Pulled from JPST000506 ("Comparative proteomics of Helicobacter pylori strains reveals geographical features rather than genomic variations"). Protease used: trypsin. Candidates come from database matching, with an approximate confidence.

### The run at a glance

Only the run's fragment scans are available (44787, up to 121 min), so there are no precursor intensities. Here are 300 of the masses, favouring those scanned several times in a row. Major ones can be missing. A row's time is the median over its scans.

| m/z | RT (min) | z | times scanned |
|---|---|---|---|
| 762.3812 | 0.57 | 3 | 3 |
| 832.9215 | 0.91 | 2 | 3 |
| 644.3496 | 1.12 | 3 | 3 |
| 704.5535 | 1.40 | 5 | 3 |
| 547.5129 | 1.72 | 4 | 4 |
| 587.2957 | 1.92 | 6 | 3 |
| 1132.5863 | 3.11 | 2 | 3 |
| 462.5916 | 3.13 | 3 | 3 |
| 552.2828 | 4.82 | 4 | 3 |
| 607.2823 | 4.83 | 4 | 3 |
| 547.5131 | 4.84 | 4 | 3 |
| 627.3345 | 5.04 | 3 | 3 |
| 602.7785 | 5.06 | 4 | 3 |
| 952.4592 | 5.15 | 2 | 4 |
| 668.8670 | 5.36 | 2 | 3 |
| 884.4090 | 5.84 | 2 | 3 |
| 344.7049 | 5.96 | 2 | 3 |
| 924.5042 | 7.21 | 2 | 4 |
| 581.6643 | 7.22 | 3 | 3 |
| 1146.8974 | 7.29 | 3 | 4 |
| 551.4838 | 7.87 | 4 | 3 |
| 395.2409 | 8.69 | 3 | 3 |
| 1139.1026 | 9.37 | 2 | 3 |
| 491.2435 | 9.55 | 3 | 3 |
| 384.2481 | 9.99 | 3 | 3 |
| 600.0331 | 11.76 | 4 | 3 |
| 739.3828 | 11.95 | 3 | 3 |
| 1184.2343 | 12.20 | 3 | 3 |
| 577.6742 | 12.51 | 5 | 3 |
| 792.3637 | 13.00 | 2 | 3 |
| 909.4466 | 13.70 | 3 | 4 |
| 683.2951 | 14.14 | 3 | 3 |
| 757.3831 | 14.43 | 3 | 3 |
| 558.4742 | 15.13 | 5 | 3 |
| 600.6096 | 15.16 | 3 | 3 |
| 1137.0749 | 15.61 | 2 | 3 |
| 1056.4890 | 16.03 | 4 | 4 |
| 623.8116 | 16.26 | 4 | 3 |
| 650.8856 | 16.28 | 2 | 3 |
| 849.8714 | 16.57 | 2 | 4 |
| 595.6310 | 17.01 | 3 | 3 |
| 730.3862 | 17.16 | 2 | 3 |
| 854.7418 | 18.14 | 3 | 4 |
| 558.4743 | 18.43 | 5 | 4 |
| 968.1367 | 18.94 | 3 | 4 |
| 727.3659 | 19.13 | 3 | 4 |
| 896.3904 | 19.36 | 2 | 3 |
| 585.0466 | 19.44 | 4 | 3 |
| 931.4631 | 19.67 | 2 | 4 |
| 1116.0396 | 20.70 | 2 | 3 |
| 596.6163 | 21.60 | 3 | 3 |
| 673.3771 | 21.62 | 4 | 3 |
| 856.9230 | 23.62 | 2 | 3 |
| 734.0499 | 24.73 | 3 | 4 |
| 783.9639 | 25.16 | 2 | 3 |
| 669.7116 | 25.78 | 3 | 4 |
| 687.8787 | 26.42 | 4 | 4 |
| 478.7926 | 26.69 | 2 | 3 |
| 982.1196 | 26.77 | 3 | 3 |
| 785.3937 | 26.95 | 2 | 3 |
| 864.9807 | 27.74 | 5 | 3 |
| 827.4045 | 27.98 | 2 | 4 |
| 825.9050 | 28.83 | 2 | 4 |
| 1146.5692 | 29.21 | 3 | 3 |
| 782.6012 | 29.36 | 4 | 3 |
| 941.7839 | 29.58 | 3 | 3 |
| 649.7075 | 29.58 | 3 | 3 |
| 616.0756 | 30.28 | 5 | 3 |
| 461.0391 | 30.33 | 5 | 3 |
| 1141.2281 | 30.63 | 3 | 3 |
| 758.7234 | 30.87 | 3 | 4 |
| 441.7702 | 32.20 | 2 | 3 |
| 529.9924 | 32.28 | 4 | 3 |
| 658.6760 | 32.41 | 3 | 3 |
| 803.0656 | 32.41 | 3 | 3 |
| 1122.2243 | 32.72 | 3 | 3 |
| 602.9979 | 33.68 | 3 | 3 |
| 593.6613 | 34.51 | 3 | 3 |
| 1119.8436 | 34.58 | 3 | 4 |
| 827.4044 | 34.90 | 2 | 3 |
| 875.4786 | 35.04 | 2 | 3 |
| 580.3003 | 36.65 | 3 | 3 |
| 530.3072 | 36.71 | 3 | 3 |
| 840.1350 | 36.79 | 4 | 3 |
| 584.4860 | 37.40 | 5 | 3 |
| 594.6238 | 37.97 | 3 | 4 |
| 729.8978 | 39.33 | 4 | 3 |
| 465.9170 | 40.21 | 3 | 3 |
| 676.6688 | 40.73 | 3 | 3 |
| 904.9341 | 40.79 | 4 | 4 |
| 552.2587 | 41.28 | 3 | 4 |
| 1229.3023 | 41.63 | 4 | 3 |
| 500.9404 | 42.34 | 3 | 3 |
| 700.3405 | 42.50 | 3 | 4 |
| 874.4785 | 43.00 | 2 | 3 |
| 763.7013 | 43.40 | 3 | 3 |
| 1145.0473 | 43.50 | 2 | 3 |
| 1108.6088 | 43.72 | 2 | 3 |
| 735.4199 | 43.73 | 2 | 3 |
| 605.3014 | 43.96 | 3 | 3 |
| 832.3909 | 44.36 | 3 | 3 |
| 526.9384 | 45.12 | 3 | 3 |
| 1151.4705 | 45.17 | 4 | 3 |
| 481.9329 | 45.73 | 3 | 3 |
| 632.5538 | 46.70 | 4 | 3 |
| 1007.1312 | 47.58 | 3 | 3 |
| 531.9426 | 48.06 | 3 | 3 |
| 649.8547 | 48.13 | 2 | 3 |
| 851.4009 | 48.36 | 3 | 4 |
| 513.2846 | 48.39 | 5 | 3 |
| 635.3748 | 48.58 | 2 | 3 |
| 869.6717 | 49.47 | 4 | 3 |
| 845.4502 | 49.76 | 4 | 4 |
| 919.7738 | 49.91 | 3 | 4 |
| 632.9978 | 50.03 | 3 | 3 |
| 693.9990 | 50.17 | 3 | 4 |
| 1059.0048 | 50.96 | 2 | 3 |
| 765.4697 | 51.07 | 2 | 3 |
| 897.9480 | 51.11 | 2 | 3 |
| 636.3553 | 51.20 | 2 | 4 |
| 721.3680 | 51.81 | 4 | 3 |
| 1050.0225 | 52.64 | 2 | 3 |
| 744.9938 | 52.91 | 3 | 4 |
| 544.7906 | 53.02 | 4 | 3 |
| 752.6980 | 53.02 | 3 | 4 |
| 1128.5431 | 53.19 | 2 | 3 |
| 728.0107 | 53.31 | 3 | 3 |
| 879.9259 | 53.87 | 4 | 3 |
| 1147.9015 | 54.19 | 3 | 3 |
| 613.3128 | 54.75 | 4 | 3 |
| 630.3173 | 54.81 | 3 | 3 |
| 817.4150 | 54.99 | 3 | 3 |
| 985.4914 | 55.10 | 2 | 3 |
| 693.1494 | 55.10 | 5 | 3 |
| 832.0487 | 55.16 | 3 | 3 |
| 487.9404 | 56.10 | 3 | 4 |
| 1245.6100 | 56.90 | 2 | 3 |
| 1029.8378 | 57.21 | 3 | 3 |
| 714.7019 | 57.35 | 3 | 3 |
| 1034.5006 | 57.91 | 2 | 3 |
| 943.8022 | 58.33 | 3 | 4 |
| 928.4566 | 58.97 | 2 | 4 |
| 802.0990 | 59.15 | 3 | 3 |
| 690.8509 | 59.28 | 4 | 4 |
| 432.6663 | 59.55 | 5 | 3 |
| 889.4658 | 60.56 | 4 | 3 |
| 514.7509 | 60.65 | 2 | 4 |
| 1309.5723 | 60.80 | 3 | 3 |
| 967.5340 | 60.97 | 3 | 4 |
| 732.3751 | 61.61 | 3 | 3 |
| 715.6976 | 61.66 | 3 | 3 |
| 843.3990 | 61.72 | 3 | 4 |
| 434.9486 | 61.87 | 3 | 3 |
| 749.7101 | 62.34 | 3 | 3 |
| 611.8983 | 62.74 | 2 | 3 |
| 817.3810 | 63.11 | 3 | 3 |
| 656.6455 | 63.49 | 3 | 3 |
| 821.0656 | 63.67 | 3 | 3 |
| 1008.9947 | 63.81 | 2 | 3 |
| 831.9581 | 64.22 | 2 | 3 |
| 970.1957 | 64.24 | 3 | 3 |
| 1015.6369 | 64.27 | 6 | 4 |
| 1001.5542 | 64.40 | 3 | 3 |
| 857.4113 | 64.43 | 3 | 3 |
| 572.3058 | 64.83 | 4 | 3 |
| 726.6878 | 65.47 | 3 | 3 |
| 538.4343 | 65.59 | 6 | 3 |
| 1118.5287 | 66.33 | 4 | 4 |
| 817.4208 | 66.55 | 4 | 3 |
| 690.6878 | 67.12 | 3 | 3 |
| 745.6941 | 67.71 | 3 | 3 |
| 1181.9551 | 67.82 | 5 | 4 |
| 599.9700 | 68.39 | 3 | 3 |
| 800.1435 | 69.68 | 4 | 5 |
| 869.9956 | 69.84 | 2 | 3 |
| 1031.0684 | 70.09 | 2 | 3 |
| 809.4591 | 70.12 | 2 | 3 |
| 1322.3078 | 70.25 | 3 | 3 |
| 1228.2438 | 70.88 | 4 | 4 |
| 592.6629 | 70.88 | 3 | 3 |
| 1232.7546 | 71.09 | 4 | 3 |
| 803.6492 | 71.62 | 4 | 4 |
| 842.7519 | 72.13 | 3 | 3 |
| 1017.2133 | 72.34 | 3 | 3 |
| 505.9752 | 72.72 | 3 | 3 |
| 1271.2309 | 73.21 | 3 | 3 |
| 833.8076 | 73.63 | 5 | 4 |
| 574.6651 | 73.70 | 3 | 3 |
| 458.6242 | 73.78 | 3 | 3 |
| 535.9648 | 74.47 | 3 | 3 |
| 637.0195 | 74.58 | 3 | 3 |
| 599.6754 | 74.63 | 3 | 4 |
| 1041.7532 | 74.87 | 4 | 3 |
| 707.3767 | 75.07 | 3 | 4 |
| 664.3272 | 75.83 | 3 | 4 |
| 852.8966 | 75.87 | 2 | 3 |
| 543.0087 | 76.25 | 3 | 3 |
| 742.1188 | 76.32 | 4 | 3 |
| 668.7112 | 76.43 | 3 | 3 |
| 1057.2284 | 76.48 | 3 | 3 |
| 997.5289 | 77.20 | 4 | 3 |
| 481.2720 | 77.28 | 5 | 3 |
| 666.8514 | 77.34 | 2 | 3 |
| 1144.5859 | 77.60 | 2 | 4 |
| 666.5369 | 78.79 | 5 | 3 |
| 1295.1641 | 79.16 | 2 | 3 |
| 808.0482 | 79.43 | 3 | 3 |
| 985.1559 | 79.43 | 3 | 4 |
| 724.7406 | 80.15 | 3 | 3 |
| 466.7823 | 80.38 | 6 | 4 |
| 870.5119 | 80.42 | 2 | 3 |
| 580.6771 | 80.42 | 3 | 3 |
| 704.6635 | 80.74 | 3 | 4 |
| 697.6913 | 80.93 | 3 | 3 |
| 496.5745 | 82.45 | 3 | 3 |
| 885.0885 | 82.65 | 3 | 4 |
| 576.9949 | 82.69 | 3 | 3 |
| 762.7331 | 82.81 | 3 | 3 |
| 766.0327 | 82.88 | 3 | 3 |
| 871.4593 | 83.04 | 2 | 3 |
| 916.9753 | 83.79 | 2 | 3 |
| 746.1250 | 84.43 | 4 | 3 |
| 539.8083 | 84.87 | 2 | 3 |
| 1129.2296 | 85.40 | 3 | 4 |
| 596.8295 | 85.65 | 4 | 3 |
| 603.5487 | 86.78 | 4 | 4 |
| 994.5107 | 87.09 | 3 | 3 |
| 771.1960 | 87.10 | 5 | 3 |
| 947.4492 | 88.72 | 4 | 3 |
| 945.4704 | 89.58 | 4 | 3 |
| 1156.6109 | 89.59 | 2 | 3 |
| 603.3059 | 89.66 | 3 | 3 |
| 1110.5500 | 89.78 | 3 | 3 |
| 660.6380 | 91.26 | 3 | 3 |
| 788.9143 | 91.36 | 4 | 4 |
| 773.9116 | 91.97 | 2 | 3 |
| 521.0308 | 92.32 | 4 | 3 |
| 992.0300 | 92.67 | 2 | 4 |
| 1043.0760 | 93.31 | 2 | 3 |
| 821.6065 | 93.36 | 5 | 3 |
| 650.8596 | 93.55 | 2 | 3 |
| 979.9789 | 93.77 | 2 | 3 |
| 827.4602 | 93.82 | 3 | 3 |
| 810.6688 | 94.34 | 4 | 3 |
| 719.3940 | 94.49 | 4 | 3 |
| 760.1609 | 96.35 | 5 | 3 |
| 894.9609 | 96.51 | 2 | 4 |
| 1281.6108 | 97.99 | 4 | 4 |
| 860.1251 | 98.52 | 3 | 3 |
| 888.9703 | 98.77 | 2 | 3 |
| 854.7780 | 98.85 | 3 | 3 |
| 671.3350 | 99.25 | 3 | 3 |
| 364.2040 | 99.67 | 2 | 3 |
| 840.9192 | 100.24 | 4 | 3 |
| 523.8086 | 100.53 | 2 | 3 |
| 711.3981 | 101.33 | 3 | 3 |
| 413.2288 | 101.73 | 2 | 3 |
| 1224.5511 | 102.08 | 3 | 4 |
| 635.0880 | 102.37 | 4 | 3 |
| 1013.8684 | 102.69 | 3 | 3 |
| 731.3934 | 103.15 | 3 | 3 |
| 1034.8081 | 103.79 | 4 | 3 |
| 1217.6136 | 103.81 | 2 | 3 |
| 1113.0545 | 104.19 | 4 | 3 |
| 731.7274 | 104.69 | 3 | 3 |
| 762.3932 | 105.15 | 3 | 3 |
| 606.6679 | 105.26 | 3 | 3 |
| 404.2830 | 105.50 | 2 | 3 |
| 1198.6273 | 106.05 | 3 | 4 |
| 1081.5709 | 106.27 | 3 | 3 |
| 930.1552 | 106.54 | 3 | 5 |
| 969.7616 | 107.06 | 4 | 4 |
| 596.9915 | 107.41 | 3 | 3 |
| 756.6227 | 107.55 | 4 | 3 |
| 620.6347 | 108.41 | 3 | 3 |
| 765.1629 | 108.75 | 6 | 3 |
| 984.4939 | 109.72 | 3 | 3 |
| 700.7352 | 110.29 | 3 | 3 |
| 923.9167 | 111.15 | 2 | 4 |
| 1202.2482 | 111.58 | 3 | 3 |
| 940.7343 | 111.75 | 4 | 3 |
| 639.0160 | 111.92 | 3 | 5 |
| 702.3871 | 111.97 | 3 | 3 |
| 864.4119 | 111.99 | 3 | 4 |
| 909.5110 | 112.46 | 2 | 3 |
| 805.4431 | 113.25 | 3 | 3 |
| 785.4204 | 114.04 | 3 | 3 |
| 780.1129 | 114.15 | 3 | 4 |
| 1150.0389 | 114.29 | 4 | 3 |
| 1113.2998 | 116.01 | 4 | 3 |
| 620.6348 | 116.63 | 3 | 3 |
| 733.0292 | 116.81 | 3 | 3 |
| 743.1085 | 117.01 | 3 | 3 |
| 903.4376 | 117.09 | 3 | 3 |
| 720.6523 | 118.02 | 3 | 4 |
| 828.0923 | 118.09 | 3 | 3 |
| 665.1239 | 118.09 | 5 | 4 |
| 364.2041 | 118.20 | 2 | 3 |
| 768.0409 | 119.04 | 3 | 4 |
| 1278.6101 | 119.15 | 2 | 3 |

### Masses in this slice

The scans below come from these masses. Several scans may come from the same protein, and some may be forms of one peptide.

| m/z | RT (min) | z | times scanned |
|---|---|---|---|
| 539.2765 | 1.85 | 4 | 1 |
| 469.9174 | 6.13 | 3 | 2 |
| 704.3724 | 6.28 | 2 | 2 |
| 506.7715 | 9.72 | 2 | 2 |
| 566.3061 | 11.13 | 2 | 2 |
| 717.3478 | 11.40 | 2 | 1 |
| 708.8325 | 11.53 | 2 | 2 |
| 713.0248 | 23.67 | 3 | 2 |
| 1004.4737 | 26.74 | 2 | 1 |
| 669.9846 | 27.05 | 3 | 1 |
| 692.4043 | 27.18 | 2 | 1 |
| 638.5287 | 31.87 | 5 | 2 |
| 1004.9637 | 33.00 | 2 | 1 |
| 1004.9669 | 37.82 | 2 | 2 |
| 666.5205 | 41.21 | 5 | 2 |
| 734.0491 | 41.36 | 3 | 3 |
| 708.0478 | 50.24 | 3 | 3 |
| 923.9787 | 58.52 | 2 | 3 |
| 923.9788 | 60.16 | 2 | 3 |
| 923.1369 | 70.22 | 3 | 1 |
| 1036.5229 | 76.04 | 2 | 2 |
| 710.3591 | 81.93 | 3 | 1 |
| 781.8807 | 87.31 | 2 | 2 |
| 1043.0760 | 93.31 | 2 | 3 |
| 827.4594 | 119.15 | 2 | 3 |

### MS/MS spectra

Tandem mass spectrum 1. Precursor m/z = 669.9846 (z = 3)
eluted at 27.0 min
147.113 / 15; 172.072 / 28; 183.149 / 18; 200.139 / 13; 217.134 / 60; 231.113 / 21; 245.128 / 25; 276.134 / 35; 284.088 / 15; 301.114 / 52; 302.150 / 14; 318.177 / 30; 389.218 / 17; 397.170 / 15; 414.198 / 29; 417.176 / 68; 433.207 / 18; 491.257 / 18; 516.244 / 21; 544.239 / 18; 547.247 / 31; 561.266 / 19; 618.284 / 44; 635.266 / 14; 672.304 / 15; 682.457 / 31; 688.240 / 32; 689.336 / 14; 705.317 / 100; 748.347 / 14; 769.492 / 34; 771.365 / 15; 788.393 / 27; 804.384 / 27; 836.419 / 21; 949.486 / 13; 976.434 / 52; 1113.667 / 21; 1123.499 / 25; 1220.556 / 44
Assignment: NGELFQVPFGDVSANDNGK
Assignment confidence: confident
Not ruled out: none found
Protein: a variant or close relative of Outer membrane protein (F7218_02955, A0A7K1NZG1)
Fragment annotation:
y(1): 147.113
y(3): 318.177
y(4): 433.207
y(5): 547.247
y(6): 618.284
y(7): 705.317
y(8): 804.384
y(10): 976.434
y(11): 1123.499
y(12): 1220.556
b(2): 172.072
b(3): 301.114
b(4): 414.198
b(5): 561.266
b(7): 788.393
b(3)-NH3: 284.088
b(4)-NH3: 397.170
b(5)-NH3: 544.239
b(6)-NH3: 672.304
b(7)-NH3: 771.365
PF-CO internal: 217.134
PF internal: 245.128
FQ internal: 276.134
PFG internal: 302.150
LFQ internal: 389.218
PFGD internal: 417.176
PFGDV internal: 516.244

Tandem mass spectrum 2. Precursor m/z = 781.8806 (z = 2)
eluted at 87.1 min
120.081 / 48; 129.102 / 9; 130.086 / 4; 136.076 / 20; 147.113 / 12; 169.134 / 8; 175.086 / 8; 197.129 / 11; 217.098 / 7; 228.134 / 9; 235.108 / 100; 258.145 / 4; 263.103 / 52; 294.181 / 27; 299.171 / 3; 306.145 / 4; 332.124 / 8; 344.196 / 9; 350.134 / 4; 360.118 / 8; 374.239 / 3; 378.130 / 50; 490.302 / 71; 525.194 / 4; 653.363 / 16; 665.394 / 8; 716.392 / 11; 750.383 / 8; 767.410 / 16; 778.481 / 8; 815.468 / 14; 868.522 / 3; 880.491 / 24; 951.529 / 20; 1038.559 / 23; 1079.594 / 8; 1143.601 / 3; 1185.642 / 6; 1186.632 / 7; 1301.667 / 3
Assignment: DFDFSAINYPVFK
Assignment confidence: confident
Not ruled out: none found
Protein: Transketolase (tkt, A0ABD7CB53)
Fragment annotation:
y(1): 147.113
y(2): 294.181
y(4): 490.302
y(5): 653.363
y(6): 767.410
y(7): 880.491
y(8): 951.529
y(9): 1038.559
y(10): 1185.642
b(2): 263.103
b(3): 378.130
b(4): 525.194
y(1)-H2O: 129.102
y(1)-NH3: 130.086
y(6)-NH3: 750.383
b(3)-H2O: 360.118
a(2): 235.108
a(3): 350.134
PV-CO internal: 169.134
PV internal: 197.129
IN internal: 228.134
AIN internal: 299.171
FSA internal: 306.145
PVF internal: 344.196
Imm-F: 120.081
Imm-Y: 136.076

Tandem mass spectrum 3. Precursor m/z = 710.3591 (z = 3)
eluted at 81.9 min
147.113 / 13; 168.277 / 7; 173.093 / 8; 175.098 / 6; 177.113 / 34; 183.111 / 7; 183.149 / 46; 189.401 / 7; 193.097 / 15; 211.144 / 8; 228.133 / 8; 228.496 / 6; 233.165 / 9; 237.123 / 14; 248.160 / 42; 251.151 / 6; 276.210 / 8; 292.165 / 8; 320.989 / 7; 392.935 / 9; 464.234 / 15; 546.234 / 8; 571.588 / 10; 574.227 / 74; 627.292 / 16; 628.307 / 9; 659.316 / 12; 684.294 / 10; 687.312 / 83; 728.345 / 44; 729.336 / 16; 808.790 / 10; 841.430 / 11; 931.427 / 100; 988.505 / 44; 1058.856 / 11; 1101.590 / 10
Assignment: (+57.02)-YSEHIPFPIFLTYTDTK
Assignment confidence: likely
Not ruled out: YSEH(+57.02)IPFPIFLTYTDTK [unlikely]
Protein: Chaperone protein HtpG (htpG, P56116), if the peptide is right
Fragment annotation (first sequence):
y(1): 147.113
y(2): 248.160
y(4): 464.234
y(5): 627.292
y(6): 728.345
y(7): 841.430
y(8): 988.505
y(9): 1101.590
b(4): 574.227
b(5): 687.312
b(7): 931.427
y(3)-H2O++: 173.093
a(1): 193.097
a(4): 546.234
a(5): 659.316
IP-CO internal: 183.149
IP internal: 211.144
HI internal: 251.151

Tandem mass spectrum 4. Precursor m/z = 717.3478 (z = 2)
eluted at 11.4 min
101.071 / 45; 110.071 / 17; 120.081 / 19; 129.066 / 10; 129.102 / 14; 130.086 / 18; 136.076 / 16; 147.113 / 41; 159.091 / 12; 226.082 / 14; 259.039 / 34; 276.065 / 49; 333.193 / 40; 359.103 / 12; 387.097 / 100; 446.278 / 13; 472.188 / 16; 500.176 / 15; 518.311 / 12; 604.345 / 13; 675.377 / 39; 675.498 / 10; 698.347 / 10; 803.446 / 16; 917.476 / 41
Assignment: C(+57.02)DQINQASALWK
Assignment confidence: confident
Not ruled out: none found
Protein: a variant or close relative of Chaperone protein HtpG (htpG, P56116)
Fragment annotation:
y(1): 147.113
y(2): 333.193
y(3): 446.278
y(5): 604.345
y(6): 675.377
y(7): 803.446
y(8): 917.476
b(2): 276.065
y(1)-H2O: 129.102
y(1)-NH3: 130.086
b(3)-NH3: 387.097
b(4)-NH3: 500.176
Imm-Q: 101.071
Imm-W: 159.091

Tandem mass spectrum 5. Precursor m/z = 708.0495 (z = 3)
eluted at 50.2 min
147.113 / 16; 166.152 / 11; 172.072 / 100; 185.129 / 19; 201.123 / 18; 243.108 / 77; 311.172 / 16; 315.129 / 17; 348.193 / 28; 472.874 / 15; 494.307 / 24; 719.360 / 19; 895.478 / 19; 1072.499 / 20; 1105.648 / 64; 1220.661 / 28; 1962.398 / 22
Assignment: GNAIAYIAQDPLSSLNPLHK
Assignment confidence: probable
Not ruled out: none found
Protein: ABC transporter ATP-binding protein (C2842_01300, A0AAC8N1G2)
Fragment annotation:
y(1): 147.113
y(4): 494.307
y(11): 1220.661
b(2): 172.072
b(3): 243.108
AI internal: 185.129
LS internal: 201.123
AQD internal: 315.129
IAY internal: 348.193

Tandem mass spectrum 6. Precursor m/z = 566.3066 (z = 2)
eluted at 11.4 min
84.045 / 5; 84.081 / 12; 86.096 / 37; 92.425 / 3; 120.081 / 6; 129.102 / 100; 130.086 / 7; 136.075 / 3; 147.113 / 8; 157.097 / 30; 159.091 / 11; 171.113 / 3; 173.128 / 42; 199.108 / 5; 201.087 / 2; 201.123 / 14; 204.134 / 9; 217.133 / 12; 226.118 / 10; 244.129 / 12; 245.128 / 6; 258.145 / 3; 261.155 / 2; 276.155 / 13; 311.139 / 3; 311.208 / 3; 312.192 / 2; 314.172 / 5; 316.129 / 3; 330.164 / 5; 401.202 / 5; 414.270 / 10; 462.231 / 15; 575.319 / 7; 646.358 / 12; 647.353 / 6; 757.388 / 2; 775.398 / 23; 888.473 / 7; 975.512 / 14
Assignment: GVSLEALWEK
Assignment confidence: confident
Not ruled out: none found
Protein: Transketolase (tkt, A0ABD7CB53)
Fragment annotation:
y(1): 147.113
y(2): 276.155
y(3): 462.231
y(4): 575.319
y(5): 646.358
y(6): 775.398
y(7): 888.473
y(8): 975.512
b(2): 157.097
b(3): 244.129
y(1)-NH3: 130.086
y(2)-H2O: 258.145
y(6)-H2O: 757.388
b(3)-H2O: 226.118
a(2): 129.102
SL-CO internal: 173.128
EA internal: 201.087
SL internal: 201.123
LEA internal: 314.172
WE internal: 316.129
SLE internal: 330.164
SLEA internal: 401.202
Imm-E-H2O: 84.045
Imm-K-NH3: 84.081
Imm-L/I: 86.096
Imm-W: 159.091

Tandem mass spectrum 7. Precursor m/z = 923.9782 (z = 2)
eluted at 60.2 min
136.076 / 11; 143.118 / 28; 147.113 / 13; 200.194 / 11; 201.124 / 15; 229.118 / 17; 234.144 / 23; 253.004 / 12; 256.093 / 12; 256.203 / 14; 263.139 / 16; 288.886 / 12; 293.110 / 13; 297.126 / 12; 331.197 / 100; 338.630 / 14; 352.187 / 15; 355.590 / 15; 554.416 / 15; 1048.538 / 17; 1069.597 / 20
Assignment: VEGSLEYTTLFYIPSK
Assignment confidence: probable
Not ruled out: none found
Protein: a variant or close relative of Chaperone protein HtpG (htpG, P56116)
Fragment annotation:
y(1): 147.113
y(2): 234.144
y(3): 331.197
y(9): 1069.597
b(2): 229.118
a(2): 201.124
EY internal: 293.110
Imm-Y: 136.076

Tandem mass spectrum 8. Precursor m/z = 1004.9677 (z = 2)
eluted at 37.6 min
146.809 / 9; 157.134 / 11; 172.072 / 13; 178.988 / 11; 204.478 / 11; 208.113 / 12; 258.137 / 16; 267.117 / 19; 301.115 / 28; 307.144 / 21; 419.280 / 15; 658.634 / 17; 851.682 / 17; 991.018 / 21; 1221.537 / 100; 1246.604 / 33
Assignment: NGELFQVPFGDVSANDDGK
Assignment confidence: possible
Not ruled out: none found
Protein: Outer membrane protein (F7218_02955, A0A7K1NZG1), if the peptide is right
Fragment annotation:
y(12): 1221.537
b(2): 172.072
b(3): 301.115

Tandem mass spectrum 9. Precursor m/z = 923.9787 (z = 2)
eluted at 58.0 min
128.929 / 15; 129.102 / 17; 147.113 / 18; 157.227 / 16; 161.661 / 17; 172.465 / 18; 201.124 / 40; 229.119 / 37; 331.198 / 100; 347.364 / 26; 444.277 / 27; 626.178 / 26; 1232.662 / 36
Same precursor as scan 7, but 2 min earlier. The peaks in common include that scan's b(2), y(1) and y(3).
Assignment: VEGSLEYTTLFYIPSK
Assignment confidence: probable
Not ruled out: none found
Protein: a variant or close relative of Chaperone protein HtpG (htpG, P56116)
Fragment annotation:
y(1): 147.113
y(3): 331.198
y(4): 444.277
y(10): 1232.662
b(2): 229.119
y(1)-H2O: 129.102
a(2): 201.124

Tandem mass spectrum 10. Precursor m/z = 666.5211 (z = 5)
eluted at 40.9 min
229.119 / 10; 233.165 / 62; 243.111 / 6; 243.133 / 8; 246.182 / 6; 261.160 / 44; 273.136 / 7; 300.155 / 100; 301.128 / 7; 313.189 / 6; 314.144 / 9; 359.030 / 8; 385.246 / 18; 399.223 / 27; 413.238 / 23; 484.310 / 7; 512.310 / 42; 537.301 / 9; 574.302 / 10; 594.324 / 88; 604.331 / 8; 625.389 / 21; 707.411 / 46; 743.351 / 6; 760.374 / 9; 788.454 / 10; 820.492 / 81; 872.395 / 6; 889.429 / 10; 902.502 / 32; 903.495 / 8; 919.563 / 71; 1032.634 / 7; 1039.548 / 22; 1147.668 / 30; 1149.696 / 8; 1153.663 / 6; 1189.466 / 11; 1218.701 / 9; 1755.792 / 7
Assignment: FLAQNWEVLEC(+57.02)DGHDYQAIHNALEEAKK
Assignment confidence: probable
Not ruled out: none found
Protein: Transketolase (tkt, A0ABD7CB53)
Fragment annotation:
y(5): 604.331
y(7): 788.454
y(8): 902.502
y(9): 1039.548
y(19)+++: 743.351
b(2): 261.160
b(5): 574.302
b(6): 760.374
b(7): 889.429
b(7)-NH3: 872.395
a(2): 233.165
LAQ internal: 313.189
AQN internal: 314.144

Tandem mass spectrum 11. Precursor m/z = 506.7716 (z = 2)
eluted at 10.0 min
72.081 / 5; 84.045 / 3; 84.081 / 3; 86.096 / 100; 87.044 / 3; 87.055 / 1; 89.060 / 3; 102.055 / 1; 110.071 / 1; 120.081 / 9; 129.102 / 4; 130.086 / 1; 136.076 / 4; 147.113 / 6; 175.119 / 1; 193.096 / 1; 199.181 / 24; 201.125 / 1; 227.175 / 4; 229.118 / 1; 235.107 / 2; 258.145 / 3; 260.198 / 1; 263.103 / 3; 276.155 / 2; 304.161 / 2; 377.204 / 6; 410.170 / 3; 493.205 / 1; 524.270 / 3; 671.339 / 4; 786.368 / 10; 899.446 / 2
Assignment: LLDFFTEK
Assignment confidence: confident
Not ruled out: none found
Protein: Bifunctional protein HldE (rfaE1, A0ABD7CCD4)
Fragment annotation:
y(1): 147.113
y(2): 276.155
y(3): 377.204
y(4): 524.270
y(5): 671.339
y(6): 786.368
y(7): 899.446
b(2): 227.175
y(1)-H2O: 129.102
y(1)-NH3: 130.086
y(2)-H2O: 258.145
a(2): 199.181
LD-CO internal: 201.125
LD internal: 229.118
DF-CO internal: 235.107
DF internal: 263.103
DFF internal: 410.170
Imm-E-H2O: 84.045
Imm-K-NH3: 84.081
Imm-L/I: 86.096
Imm-E: 102.055
Imm-F: 120.081

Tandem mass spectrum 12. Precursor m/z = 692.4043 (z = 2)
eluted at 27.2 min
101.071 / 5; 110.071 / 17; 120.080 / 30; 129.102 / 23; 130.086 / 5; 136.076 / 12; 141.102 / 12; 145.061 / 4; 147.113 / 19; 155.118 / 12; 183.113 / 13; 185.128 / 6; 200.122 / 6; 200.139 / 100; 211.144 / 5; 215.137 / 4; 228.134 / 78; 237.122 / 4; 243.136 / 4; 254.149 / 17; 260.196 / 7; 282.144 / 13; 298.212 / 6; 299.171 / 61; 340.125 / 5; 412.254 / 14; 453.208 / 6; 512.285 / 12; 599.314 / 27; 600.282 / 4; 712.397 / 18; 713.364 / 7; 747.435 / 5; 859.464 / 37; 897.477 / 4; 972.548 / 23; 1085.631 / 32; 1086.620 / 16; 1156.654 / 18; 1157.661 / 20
Assignment: NIALLFISHDLK
Assignment confidence: confident
Not ruled out: none found
Protein: ABC transporter ATP-binding protein (C2842_01300, A0AAC8N1G2)
Fragment annotation:
y(1): 147.113
y(2): 260.196
y(4): 512.285
y(5): 599.314
y(6): 712.397
y(7): 859.464
y(8): 972.548
y(9): 1085.631
b(2): 228.134
b(3): 299.171
b(4): 412.254
y(1)-H2O: 129.102
y(1)-NH3: 130.086
b(3)-NH3: 282.144
a(2): 200.139
IA internal: 185.128
IAL internal: 298.212
SHD internal: 340.125
ISHD internal: 453.208
Imm-H: 110.071
Imm-F: 120.080

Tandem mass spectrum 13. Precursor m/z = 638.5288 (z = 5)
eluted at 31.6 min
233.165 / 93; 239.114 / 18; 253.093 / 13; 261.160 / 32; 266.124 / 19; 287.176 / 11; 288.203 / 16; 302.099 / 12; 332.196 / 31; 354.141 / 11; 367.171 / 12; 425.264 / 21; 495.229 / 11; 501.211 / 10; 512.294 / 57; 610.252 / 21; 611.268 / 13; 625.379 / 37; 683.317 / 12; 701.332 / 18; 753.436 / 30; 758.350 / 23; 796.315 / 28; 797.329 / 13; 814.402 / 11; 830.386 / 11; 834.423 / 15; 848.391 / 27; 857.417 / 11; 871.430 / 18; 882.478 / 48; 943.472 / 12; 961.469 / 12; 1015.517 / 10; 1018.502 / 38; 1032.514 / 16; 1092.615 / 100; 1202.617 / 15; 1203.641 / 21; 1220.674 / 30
Assignment: ALFIFTHDSIGVGEDGATHQPIEQLSHLR
Assignment confidence: probable
Not ruled out: none found
Protein: Transketolase (tkt, A0ABD7CB53)
Fragment annotation:
y(2): 288.203
y(3): 425.264
y(4): 512.294
y(5): 625.379
y(6): 753.436
y(7): 882.478
y(9): 1092.615
y(10): 1220.674
b(3): 332.196
b(9): 1032.514
b(11): 1202.617
y(10)-NH3: 1203.641
LF-CO internal: 233.165
TH internal: 239.114
HD internal: 253.093
LF internal: 261.160
HQ internal: 266.124
GED internal: 302.099
THD internal: 354.141
THQ internal: 367.171
FTHD internal: 501.211

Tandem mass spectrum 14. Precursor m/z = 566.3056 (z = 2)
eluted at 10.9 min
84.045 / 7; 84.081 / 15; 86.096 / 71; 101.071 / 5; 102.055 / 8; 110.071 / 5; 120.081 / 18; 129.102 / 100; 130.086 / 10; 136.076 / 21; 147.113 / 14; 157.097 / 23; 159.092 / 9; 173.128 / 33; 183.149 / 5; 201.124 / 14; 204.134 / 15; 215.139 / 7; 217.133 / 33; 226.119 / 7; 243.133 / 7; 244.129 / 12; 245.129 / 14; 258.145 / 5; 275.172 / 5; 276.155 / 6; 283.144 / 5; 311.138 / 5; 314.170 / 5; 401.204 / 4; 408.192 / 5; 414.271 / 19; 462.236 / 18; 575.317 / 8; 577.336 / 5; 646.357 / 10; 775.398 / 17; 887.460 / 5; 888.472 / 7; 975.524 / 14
The same precursor as scan 6. Shared peaks include scan 6's y(1), y(2), y(3), y(4), y(5), y(6), y(7) and y(8).
Assignment: GVSLEALWEK
Assignment confidence: confident
Not ruled out: none found
Protein: Transketolase (tkt, A0ABD7CB53)
Fragment annotation:
y(1): 147.113
y(2): 276.155
y(3): 462.236
y(4): 575.317
y(5): 646.357
y(6): 775.398
y(7): 888.472
y(8): 975.524
b(2): 157.097
b(3): 244.129
y(1)-NH3: 130.086
y(2)-H2O: 258.145
b(3)-H2O: 226.119
a(2): 129.102
SL-CO internal: 173.128
SL internal: 201.124
LE-CO internal: 215.139
LE internal: 243.133
LEA internal: 314.170
SLEA internal: 401.204
Imm-E-H2O: 84.045
Imm-K-NH3: 84.081
Imm-L/I: 86.096
Imm-E: 102.055
Imm-W: 159.092

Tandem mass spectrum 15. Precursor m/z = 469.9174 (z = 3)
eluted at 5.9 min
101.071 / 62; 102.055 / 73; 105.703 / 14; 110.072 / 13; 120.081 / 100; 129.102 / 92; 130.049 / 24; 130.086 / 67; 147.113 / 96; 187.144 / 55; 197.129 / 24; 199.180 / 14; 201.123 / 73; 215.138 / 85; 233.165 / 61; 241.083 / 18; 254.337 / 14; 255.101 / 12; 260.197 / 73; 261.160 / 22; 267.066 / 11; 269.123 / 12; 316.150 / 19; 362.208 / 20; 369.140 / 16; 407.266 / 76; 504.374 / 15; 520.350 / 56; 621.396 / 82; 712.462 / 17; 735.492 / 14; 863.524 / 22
Assignment: EEQGTEITLFLK
Assignment confidence: confident
Not ruled out: none found
Protein: a variant or close relative of Chaperone protein HtpG (htpG, P56116)
Fragment annotation:
y(1): 147.113
y(2): 260.197
y(3): 407.266
y(4): 520.350
y(5): 621.396
y(7): 863.524
y(1)-H2O: 129.102
y(1)-NH3: 130.086
b(2)-H2O: 241.083
b(3)-H2O: 369.140
a(1): 102.055
IT-CO internal: 187.144
IT-H2O internal: 197.129
IT internal: 215.138
LF-CO internal: 233.165
LF internal: 261.160
TLF internal: 362.208
Imm-Q: 101.071
Imm-F: 120.081

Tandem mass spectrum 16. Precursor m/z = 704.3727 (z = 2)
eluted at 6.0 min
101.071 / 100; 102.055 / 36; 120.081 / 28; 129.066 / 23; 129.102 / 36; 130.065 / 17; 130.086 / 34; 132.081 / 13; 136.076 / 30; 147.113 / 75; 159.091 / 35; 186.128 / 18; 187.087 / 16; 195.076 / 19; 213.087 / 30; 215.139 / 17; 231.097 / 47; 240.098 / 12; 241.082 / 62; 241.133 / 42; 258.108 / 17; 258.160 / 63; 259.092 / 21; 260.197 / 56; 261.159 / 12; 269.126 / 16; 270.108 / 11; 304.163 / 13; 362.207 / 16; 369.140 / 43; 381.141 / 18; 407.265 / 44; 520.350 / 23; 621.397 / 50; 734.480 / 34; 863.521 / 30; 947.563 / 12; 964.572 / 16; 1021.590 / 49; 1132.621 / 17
Same neutral mass as scan 15, in a different charge state and at about the same time. The peaks in common include scan 15's y(1), y(2), y(3), y(4), y(5) and y(7).
Assignment: EEQGTEITLFLK
Assignment confidence: confident
Not ruled out: none found
Protein: a variant or close relative of Chaperone protein HtpG (htpG, P56116)
Fragment annotation:
y(1): 147.113
y(2): 260.197
y(3): 407.265
y(4): 520.350
y(5): 621.397
y(6): 734.480
y(7): 863.521
y(8): 964.572
y(9): 1021.590
b(2): 259.092
y(1)-H2O: 129.102
y(1)-NH3: 130.086
y(10)-NH3: 1132.621
b(2)-H2O: 241.082
b(3)-H2O: 369.140
a(1): 102.055
a(2): 231.097
IT internal: 215.139
EQ-H2O internal: 240.098
EQ internal: 258.108
LF internal: 261.159
TLF internal: 362.207
Imm-Q: 101.071
Imm-F: 120.081

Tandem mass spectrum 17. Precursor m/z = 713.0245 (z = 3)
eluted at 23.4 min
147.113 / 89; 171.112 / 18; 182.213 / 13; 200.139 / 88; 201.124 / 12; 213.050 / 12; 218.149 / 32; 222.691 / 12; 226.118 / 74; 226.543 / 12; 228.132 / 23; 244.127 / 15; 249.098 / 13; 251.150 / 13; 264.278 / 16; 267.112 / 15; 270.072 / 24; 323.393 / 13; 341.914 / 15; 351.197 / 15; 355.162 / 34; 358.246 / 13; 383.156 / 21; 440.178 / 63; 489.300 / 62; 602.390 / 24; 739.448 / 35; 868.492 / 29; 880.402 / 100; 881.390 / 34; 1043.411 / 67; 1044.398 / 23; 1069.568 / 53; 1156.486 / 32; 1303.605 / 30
Assignment: DN(-17.03)GIGMDKNDLIEHLGTIAK
Assignment confidence: likely
Not ruled out: none found
Protein: Chaperone protein HtpG (htpG, P56116), if the peptide is right
Fragment annotation:
y(1): 147.113
y(2): 218.149
y(5): 489.300
y(6): 602.390
y(7): 739.448
y(8): 868.492
b(2): 213.050
b(3): 270.072
b(4): 383.156
b(5): 440.178
b(10): 1043.411
b(11): 1156.486
y(2)-H2O: 200.139
y(2)-NH3: 201.124
a(4): 355.162
GI internal: 171.112
GIG internal: 228.132
DK internal: 244.127
HL internal: 251.150

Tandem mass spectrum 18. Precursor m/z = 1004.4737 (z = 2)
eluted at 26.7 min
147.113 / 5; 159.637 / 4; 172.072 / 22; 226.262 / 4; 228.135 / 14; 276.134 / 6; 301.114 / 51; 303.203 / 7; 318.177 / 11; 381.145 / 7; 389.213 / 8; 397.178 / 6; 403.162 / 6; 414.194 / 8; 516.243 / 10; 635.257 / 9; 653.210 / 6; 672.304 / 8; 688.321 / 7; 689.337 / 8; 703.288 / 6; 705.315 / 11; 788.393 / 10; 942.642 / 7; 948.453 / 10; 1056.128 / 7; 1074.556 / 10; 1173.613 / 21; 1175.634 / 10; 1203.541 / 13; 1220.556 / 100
Same neutral mass as scan 1, in a different charge state and at about the same time. Recurring here: that scan's b(2), b(3), b(4), b(7), y(1), y(3), y(7) and y(12).
Assignment: NGELFQVPFGDVSANDNGK
Assignment confidence: probable
Not ruled out: none found
Protein: a variant or close relative of Outer membrane protein (F7218_02955, A0A7K1NZG1)
Fragment annotation:
y(1): 147.113
y(3): 318.177
y(7): 705.315
y(12): 1220.556
b(2): 172.072
b(3): 301.114
b(4): 414.194
b(7): 788.393
y(12)-NH3: 1203.541
b(6)-NH3: 672.304
QV internal: 228.135
FQ internal: 276.134
PFGDV internal: 516.243

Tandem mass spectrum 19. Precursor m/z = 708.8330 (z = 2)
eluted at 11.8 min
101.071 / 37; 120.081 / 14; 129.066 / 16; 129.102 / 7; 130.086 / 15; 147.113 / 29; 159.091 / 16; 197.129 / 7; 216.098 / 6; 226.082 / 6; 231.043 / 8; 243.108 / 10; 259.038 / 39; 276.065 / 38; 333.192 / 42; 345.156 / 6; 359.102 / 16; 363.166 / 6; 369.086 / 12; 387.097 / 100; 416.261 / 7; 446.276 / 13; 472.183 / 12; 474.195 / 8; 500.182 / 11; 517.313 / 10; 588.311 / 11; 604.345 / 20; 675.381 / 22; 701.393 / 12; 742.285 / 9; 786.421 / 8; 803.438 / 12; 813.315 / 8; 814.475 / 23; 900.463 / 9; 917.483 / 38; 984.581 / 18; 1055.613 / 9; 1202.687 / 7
Relative to scan 4, the neutral mass is about 17.03 Da lighter. Shared peaks include that scan's y(1), y(2), y(3), y(5), y(6), y(7) and y(8). Shifted by that mass: that scan's b(2) to 259.038.
Assignment: C(+39.99)DQINQASALWK
Assignment confidence: likely
Not ruled out: none found
Protein: a variant or close relative of Chaperone protein HtpG (htpG, P56116), if the peptide is right
Fragment annotation:
y(1): 147.113
y(2): 333.192
y(3): 446.276
y(4): 517.313
y(5): 604.345
y(6): 675.381
y(7): 803.438
y(8): 917.483
b(2): 259.038
b(3): 387.097
b(4): 500.182
b(6): 742.285
b(7): 813.315
y(1)-H2O: 129.102
y(1)-NH3: 130.086
y(7)-NH3: 786.421
y(8)-NH3: 900.463
b(3)-H2O: 369.086
a(2): 231.043
a(3): 359.102
a(4): 472.183
NQ internal: 243.108
Imm-Q: 101.071
Imm-W: 159.091

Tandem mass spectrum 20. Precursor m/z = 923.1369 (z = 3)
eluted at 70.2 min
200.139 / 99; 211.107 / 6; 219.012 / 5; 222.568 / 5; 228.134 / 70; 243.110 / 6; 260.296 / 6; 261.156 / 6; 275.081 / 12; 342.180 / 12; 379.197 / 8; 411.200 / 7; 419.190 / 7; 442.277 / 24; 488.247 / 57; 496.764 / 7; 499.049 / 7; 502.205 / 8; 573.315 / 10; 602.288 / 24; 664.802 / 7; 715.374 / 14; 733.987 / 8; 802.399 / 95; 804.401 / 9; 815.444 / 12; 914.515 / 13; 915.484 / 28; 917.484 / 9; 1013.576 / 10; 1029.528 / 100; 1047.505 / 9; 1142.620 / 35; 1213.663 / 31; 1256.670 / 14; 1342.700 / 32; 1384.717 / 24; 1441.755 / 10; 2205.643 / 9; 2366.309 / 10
Assignment: NLNC(+57.02)VLNAHFSLQNINISLNPSER
Assignment confidence: confident
Not ruled out: none found
Protein: ABC transporter ATP-binding protein (C2842_01300, A0AAC8N1G2)
Fragment annotation:
y(4): 488.247
y(5): 602.288
y(6): 715.374
y(7): 802.399
y(8): 915.484
y(9): 1029.528
y(10): 1142.620
y(11): 1256.670
y(12): 1384.717
b(2): 228.134
b(3): 342.180
b(4): 502.205
b(2)-NH3: 211.107
b(14)-H2O++: 804.401
a(2): 200.139
QN internal: 243.110
NC(+57.02) internal: 275.081

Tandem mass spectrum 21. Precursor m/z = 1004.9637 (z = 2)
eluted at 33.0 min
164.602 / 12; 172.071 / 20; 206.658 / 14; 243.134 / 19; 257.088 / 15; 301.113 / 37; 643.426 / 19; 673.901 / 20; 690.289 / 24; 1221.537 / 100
Assignment: NGELFQVPFGDVSANDDGK
Assignment confidence: possible
Not ruled out: none found
Protein: Outer membrane protein (F7218_02955, A0A7K1NZG1), if the peptide is right
Fragment annotation:
y(12): 1221.537
b(2): 172.071
b(3): 301.113
EL internal: 243.134

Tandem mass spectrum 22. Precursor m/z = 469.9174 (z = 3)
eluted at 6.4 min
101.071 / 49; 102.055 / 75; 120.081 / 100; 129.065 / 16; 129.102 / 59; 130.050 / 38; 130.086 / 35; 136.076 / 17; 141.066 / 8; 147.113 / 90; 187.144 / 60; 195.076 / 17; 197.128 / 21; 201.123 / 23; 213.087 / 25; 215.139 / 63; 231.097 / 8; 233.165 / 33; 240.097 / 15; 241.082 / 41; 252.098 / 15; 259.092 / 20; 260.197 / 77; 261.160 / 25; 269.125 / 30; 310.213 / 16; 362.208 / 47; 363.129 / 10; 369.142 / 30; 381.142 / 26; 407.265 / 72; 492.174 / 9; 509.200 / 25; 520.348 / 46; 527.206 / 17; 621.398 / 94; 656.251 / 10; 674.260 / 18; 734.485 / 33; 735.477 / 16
The same precursor as scan 15. Shared peaks include that scan's y(1), y(2), y(3), y(4) and y(5).
Assignment: EEQGTEITLFLK
Assignment confidence: confident
Not ruled out: none found
Protein: a variant or close relative of Chaperone protein HtpG (htpG, P56116)
Fragment annotation:
y(1): 147.113
y(2): 260.197
y(3): 407.265
y(4): 520.348
y(5): 621.398
y(6): 734.485
b(2): 259.092
b(6): 674.260
y(1)-H2O: 129.102
y(1)-NH3: 130.086
b(2)-H2O: 241.082
b(3)-H2O: 369.142
b(5)-H2O: 527.206
b(6)-H2O: 656.251
a(1): 102.055
a(2): 231.097
IT-CO internal: 187.144
IT-H2O internal: 197.128
IT internal: 215.139
LF-CO internal: 233.165
LF internal: 261.160
TLF internal: 362.208
Imm-Q: 101.071
Imm-F: 120.081

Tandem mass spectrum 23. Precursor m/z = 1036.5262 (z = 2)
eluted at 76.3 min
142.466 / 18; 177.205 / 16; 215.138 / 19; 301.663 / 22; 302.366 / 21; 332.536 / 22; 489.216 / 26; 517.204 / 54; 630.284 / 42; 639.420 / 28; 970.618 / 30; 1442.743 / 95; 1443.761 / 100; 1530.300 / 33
Assignment: YSEHIPFPIFLTYTDTK
Assignment confidence: possible
Not ruled out: none found
Protein: Chaperone protein HtpG (htpG, P56116), if the peptide is right
Fragment annotation:
y(12): 1442.743
b(4): 517.204
b(5): 630.284

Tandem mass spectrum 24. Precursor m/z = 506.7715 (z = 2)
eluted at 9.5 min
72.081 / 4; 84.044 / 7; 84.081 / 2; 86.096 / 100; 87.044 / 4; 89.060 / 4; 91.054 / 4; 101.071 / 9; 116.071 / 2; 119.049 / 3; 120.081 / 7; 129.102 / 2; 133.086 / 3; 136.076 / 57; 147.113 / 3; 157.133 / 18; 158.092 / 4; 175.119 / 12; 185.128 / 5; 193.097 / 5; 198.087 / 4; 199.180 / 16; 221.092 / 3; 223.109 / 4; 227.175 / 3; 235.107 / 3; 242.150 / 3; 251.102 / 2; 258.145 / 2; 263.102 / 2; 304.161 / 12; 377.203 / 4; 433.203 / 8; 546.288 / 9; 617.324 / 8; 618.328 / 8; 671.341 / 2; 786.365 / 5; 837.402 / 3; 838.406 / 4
The same precursor as scan 11. Recurring here: that scan's b(2), y(1), y(3), y(5) and y(6).
Assignment: LLDFFTEK
Assignment confidence: probable
Not ruled out: none found
Protein: Bifunctional protein HldE (rfaE1, A0ABD7CCD4)
Fragment annotation:
y(1): 147.113
y(3): 377.203
y(5): 671.341
y(6): 786.365
b(2): 227.175
y(1)-H2O: 129.102
y(2)-H2O: 258.145
b(5)-H2O: 618.328
a(2): 199.180
DF-CO internal: 235.107
DF internal: 263.102
Imm-E-H2O: 84.044
Imm-K-NH3: 84.081
Imm-L/I: 86.096
Imm-F: 120.081

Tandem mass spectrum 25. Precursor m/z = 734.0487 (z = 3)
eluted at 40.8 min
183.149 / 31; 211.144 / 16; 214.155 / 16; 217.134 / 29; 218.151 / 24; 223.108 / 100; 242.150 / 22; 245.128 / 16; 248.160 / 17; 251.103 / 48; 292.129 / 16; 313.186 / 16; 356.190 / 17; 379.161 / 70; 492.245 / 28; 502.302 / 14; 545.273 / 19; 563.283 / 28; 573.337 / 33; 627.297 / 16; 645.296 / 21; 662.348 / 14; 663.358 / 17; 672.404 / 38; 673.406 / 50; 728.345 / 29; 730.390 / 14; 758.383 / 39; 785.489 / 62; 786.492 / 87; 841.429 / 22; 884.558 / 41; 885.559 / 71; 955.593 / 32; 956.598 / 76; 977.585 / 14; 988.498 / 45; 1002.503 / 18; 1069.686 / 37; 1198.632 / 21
Assignment: KYSEHIPFPIFLTYTDTK
Assignment confidence: probable
Not ruled out: none found
Protein: Chaperone protein HtpG (htpG, P56116)
Fragment annotation:
y(2): 248.160
y(5): 627.297
y(6): 728.345
y(7): 841.429
y(8): 988.498
y(10): 1198.632
b(5): 645.296
b(6): 758.383
b(8): 1002.503
a(6): 730.390

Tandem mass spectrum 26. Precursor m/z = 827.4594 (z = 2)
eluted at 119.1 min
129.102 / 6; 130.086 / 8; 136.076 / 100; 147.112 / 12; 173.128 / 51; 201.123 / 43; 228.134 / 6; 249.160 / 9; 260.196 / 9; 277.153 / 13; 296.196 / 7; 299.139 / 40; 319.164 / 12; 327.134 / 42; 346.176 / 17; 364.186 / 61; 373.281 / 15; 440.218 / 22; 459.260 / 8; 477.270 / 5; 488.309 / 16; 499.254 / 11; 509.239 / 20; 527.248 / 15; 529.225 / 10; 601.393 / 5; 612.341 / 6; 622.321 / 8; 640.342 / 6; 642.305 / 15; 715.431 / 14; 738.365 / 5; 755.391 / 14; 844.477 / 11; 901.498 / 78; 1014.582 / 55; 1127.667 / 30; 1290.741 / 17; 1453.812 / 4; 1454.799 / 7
Assignment: SIYYLLGENLDLLK
Assignment confidence: confident
Not ruled out: none found
Protein: Chaperone protein HtpG (htpG, P56116)
Fragment annotation:
y(1): 147.112
y(2): 260.196
y(3): 373.281
y(4): 488.309
y(5): 601.393
y(6): 715.431
y(7): 844.477
y(8): 901.498
y(9): 1014.582
y(10): 1127.667
y(11): 1290.741
y(12): 1453.812
b(2): 201.123
b(3): 364.186
b(4): 527.248
b(5): 640.342
y(1)-H2O: 129.102
y(1)-NH3: 130.086
b(3)-H2O: 346.176
b(4)-H2O: 509.239
b(5)-H2O: 622.321
a(2): 173.128
a(4): 499.254
a(5): 612.341
NL internal: 228.134
IY-CO internal: 249.160
IY internal: 277.153
YY-CO internal: 299.139
YY internal: 327.134
IYY internal: 440.218
Imm-Y: 136.076

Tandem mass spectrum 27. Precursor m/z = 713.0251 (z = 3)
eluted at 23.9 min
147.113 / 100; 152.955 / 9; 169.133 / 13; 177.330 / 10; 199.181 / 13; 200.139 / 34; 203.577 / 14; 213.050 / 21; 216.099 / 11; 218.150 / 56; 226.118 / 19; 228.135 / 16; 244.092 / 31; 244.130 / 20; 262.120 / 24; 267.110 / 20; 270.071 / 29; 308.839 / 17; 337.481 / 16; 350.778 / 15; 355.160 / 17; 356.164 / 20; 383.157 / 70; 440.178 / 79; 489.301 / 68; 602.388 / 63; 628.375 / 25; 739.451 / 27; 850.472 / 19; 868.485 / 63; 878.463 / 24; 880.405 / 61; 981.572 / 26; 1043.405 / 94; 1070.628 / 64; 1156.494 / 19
Assignment: DN(-17.03)GIGMDKNDLIEHLGTIAK
Assignment confidence: likely
Not ruled out: none found
Protein: Chaperone protein HtpG (htpG, P56116), if the peptide is right
Fragment annotation:
y(1): 147.113
y(2): 218.150
y(5): 489.301
y(6): 602.388
y(7): 739.451
y(8): 868.485
y(9): 981.572
b(2): 213.050
b(3): 270.071
b(4): 383.157
b(5): 440.178
b(10): 1043.405
b(11): 1156.494
y(2)-H2O: 200.139
y(8)-H2O: 850.472
a(4): 355.160
GIG internal: 228.135
DK internal: 244.130
EH internal: 267.110

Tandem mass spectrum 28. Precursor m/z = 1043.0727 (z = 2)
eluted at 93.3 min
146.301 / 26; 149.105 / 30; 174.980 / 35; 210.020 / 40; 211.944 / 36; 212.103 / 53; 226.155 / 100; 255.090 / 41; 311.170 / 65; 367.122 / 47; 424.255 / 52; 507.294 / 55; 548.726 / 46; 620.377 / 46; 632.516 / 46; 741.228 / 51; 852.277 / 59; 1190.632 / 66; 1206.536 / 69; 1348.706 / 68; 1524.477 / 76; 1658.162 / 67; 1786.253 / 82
Assignment: NPVITLVASGSEVSLALESAK
Assignment confidence: probable
Not ruled out: none found
Protein: a variant or close relative of Transketolase (tkt, A0ABD7CB53)
Fragment annotation:
y(12): 1190.632
y(14): 1348.706
b(2): 212.103
b(3): 311.170
b(4): 424.255
b(5)-H2O: 507.294
b(6)-H2O: 620.377

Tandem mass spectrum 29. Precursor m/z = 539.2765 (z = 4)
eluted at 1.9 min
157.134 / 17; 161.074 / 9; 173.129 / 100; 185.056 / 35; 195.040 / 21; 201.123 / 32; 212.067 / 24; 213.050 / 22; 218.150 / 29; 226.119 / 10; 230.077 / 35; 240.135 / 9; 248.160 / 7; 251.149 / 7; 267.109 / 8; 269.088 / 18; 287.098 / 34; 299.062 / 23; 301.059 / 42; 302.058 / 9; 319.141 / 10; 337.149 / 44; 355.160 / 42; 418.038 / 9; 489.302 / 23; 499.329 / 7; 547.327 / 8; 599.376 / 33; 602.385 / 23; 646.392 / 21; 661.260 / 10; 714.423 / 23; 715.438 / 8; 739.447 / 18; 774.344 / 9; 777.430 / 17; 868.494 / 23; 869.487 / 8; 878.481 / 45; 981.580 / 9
Assignment: DNGIGMDKNDLIEHLGTIAK
Assignment confidence: probable
Not ruled out: none found
Protein: Chaperone protein HtpG (htpG, P56116)
Fragment annotation:
y(2): 218.150
y(5): 489.302
y(6): 602.385
y(7): 739.447
y(8): 868.494
y(9): 981.580
b(2): 230.077
b(3): 287.098
y(2)-NH3: 201.123
b(2)-H2O: 212.067
b(2)-NH3: 213.050
b(3)-H2O: 269.088

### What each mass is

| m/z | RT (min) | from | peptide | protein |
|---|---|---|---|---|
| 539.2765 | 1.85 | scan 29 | DNGIGMDKNDLIEHLGTIAK | htpG |
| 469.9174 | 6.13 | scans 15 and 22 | EEQGTEITLFLK | a variant or close relative of htpG |
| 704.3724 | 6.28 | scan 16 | EEQGTEITLFLK | a variant or close relative of htpG |
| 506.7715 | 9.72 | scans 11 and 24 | LLDFFTEK | rfaE1 |
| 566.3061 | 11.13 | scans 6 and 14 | GVSLEALWEK | tkt |
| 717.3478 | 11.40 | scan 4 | C(+57.02)DQINQASALWK | a variant or close relative of htpG |
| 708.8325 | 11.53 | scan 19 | C(+39.99)DQINQASALWK (uncertain) | a variant or close relative of htpG, if the peptide is right |
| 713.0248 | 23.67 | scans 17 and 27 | DN(-17.03)GIGMDKNDLIEHLGTIAK (uncertain) | htpG, if the peptide is right |
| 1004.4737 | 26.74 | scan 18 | NGELFQVPFGDVSANDNGK | a variant or close relative of Outer membrane protein (A0A7K1NZG1) |
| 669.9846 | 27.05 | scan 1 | NGELFQVPFGDVSANDNGK | a variant or close relative of Outer membrane protein (A0A7K1NZG1) |
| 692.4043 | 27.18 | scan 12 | NIALLFISHDLK | ABC transporter ATP-binding protein (A0AAC8N1G2) |
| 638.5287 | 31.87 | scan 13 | ALFIFTHDSIGVGEDGATHQPIEQLSHLR | tkt |
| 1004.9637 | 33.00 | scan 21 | NGELFQVPFGDVSANDDGK (uncertain) | Outer membrane protein (A0A7K1NZG1), if the peptide is right |
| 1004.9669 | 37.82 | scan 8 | NGELFQVPFGDVSANDDGK (uncertain) | Outer membrane protein (A0A7K1NZG1), if the peptide is right |
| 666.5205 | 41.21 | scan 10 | FLAQNWEVLEC(+57.02)DGHDYQAIHNALEEAKK | tkt |
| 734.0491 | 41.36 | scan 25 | KYSEHIPFPIFLTYTDTK | htpG |
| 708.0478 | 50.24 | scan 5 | GNAIAYIAQDPLSSLNPLHK | ABC transporter ATP-binding protein (A0AAC8N1G2) |
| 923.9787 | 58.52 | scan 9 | VEGSLEYTTLFYIPSK | a variant or close relative of htpG |
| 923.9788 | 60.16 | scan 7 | VEGSLEYTTLFYIPSK | a variant or close relative of htpG |
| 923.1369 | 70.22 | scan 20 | NLNC(+57.02)VLNAHFSLQNINISLNPSER | ABC transporter ATP-binding protein (A0AAC8N1G2) |
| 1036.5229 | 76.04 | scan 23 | YSEHIPFPIFLTYTDTK (uncertain) | htpG, if the peptide is right |
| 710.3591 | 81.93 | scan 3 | (+57.02)-YSEHIPFPIFLTYTDTK (uncertain) | htpG, if the peptide is right |
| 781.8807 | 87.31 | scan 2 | DFDFSAINYPVFK | tkt |
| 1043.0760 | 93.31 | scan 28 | NPVITLVASGSEVSLALESAK | a variant or close relative of tkt |
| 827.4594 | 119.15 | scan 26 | SIYYLLGENLDLLK | htpG |

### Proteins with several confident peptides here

- Scans 2, 6, 10, 13, 14 and 28: 5 peptides of Transketolase (tkt, A0ABD7CB53) or of its close relatives.
- Scans 4, 7, 9, 15, 16, 22, 25, 26 and 29: 6 peptides of Chaperone protein HtpG (htpG, P56116) or of its close relatives. Scans 3, 17, 19, 23 and 27 may belong here too.
- Scans 5, 12 and 20: 3 peptides of ABC transporter ATP-binding protein (C2842_01300, A0AAC8N1G2). These scans cover residues 6-29, 81-100 and 196-207 of its 516 residues.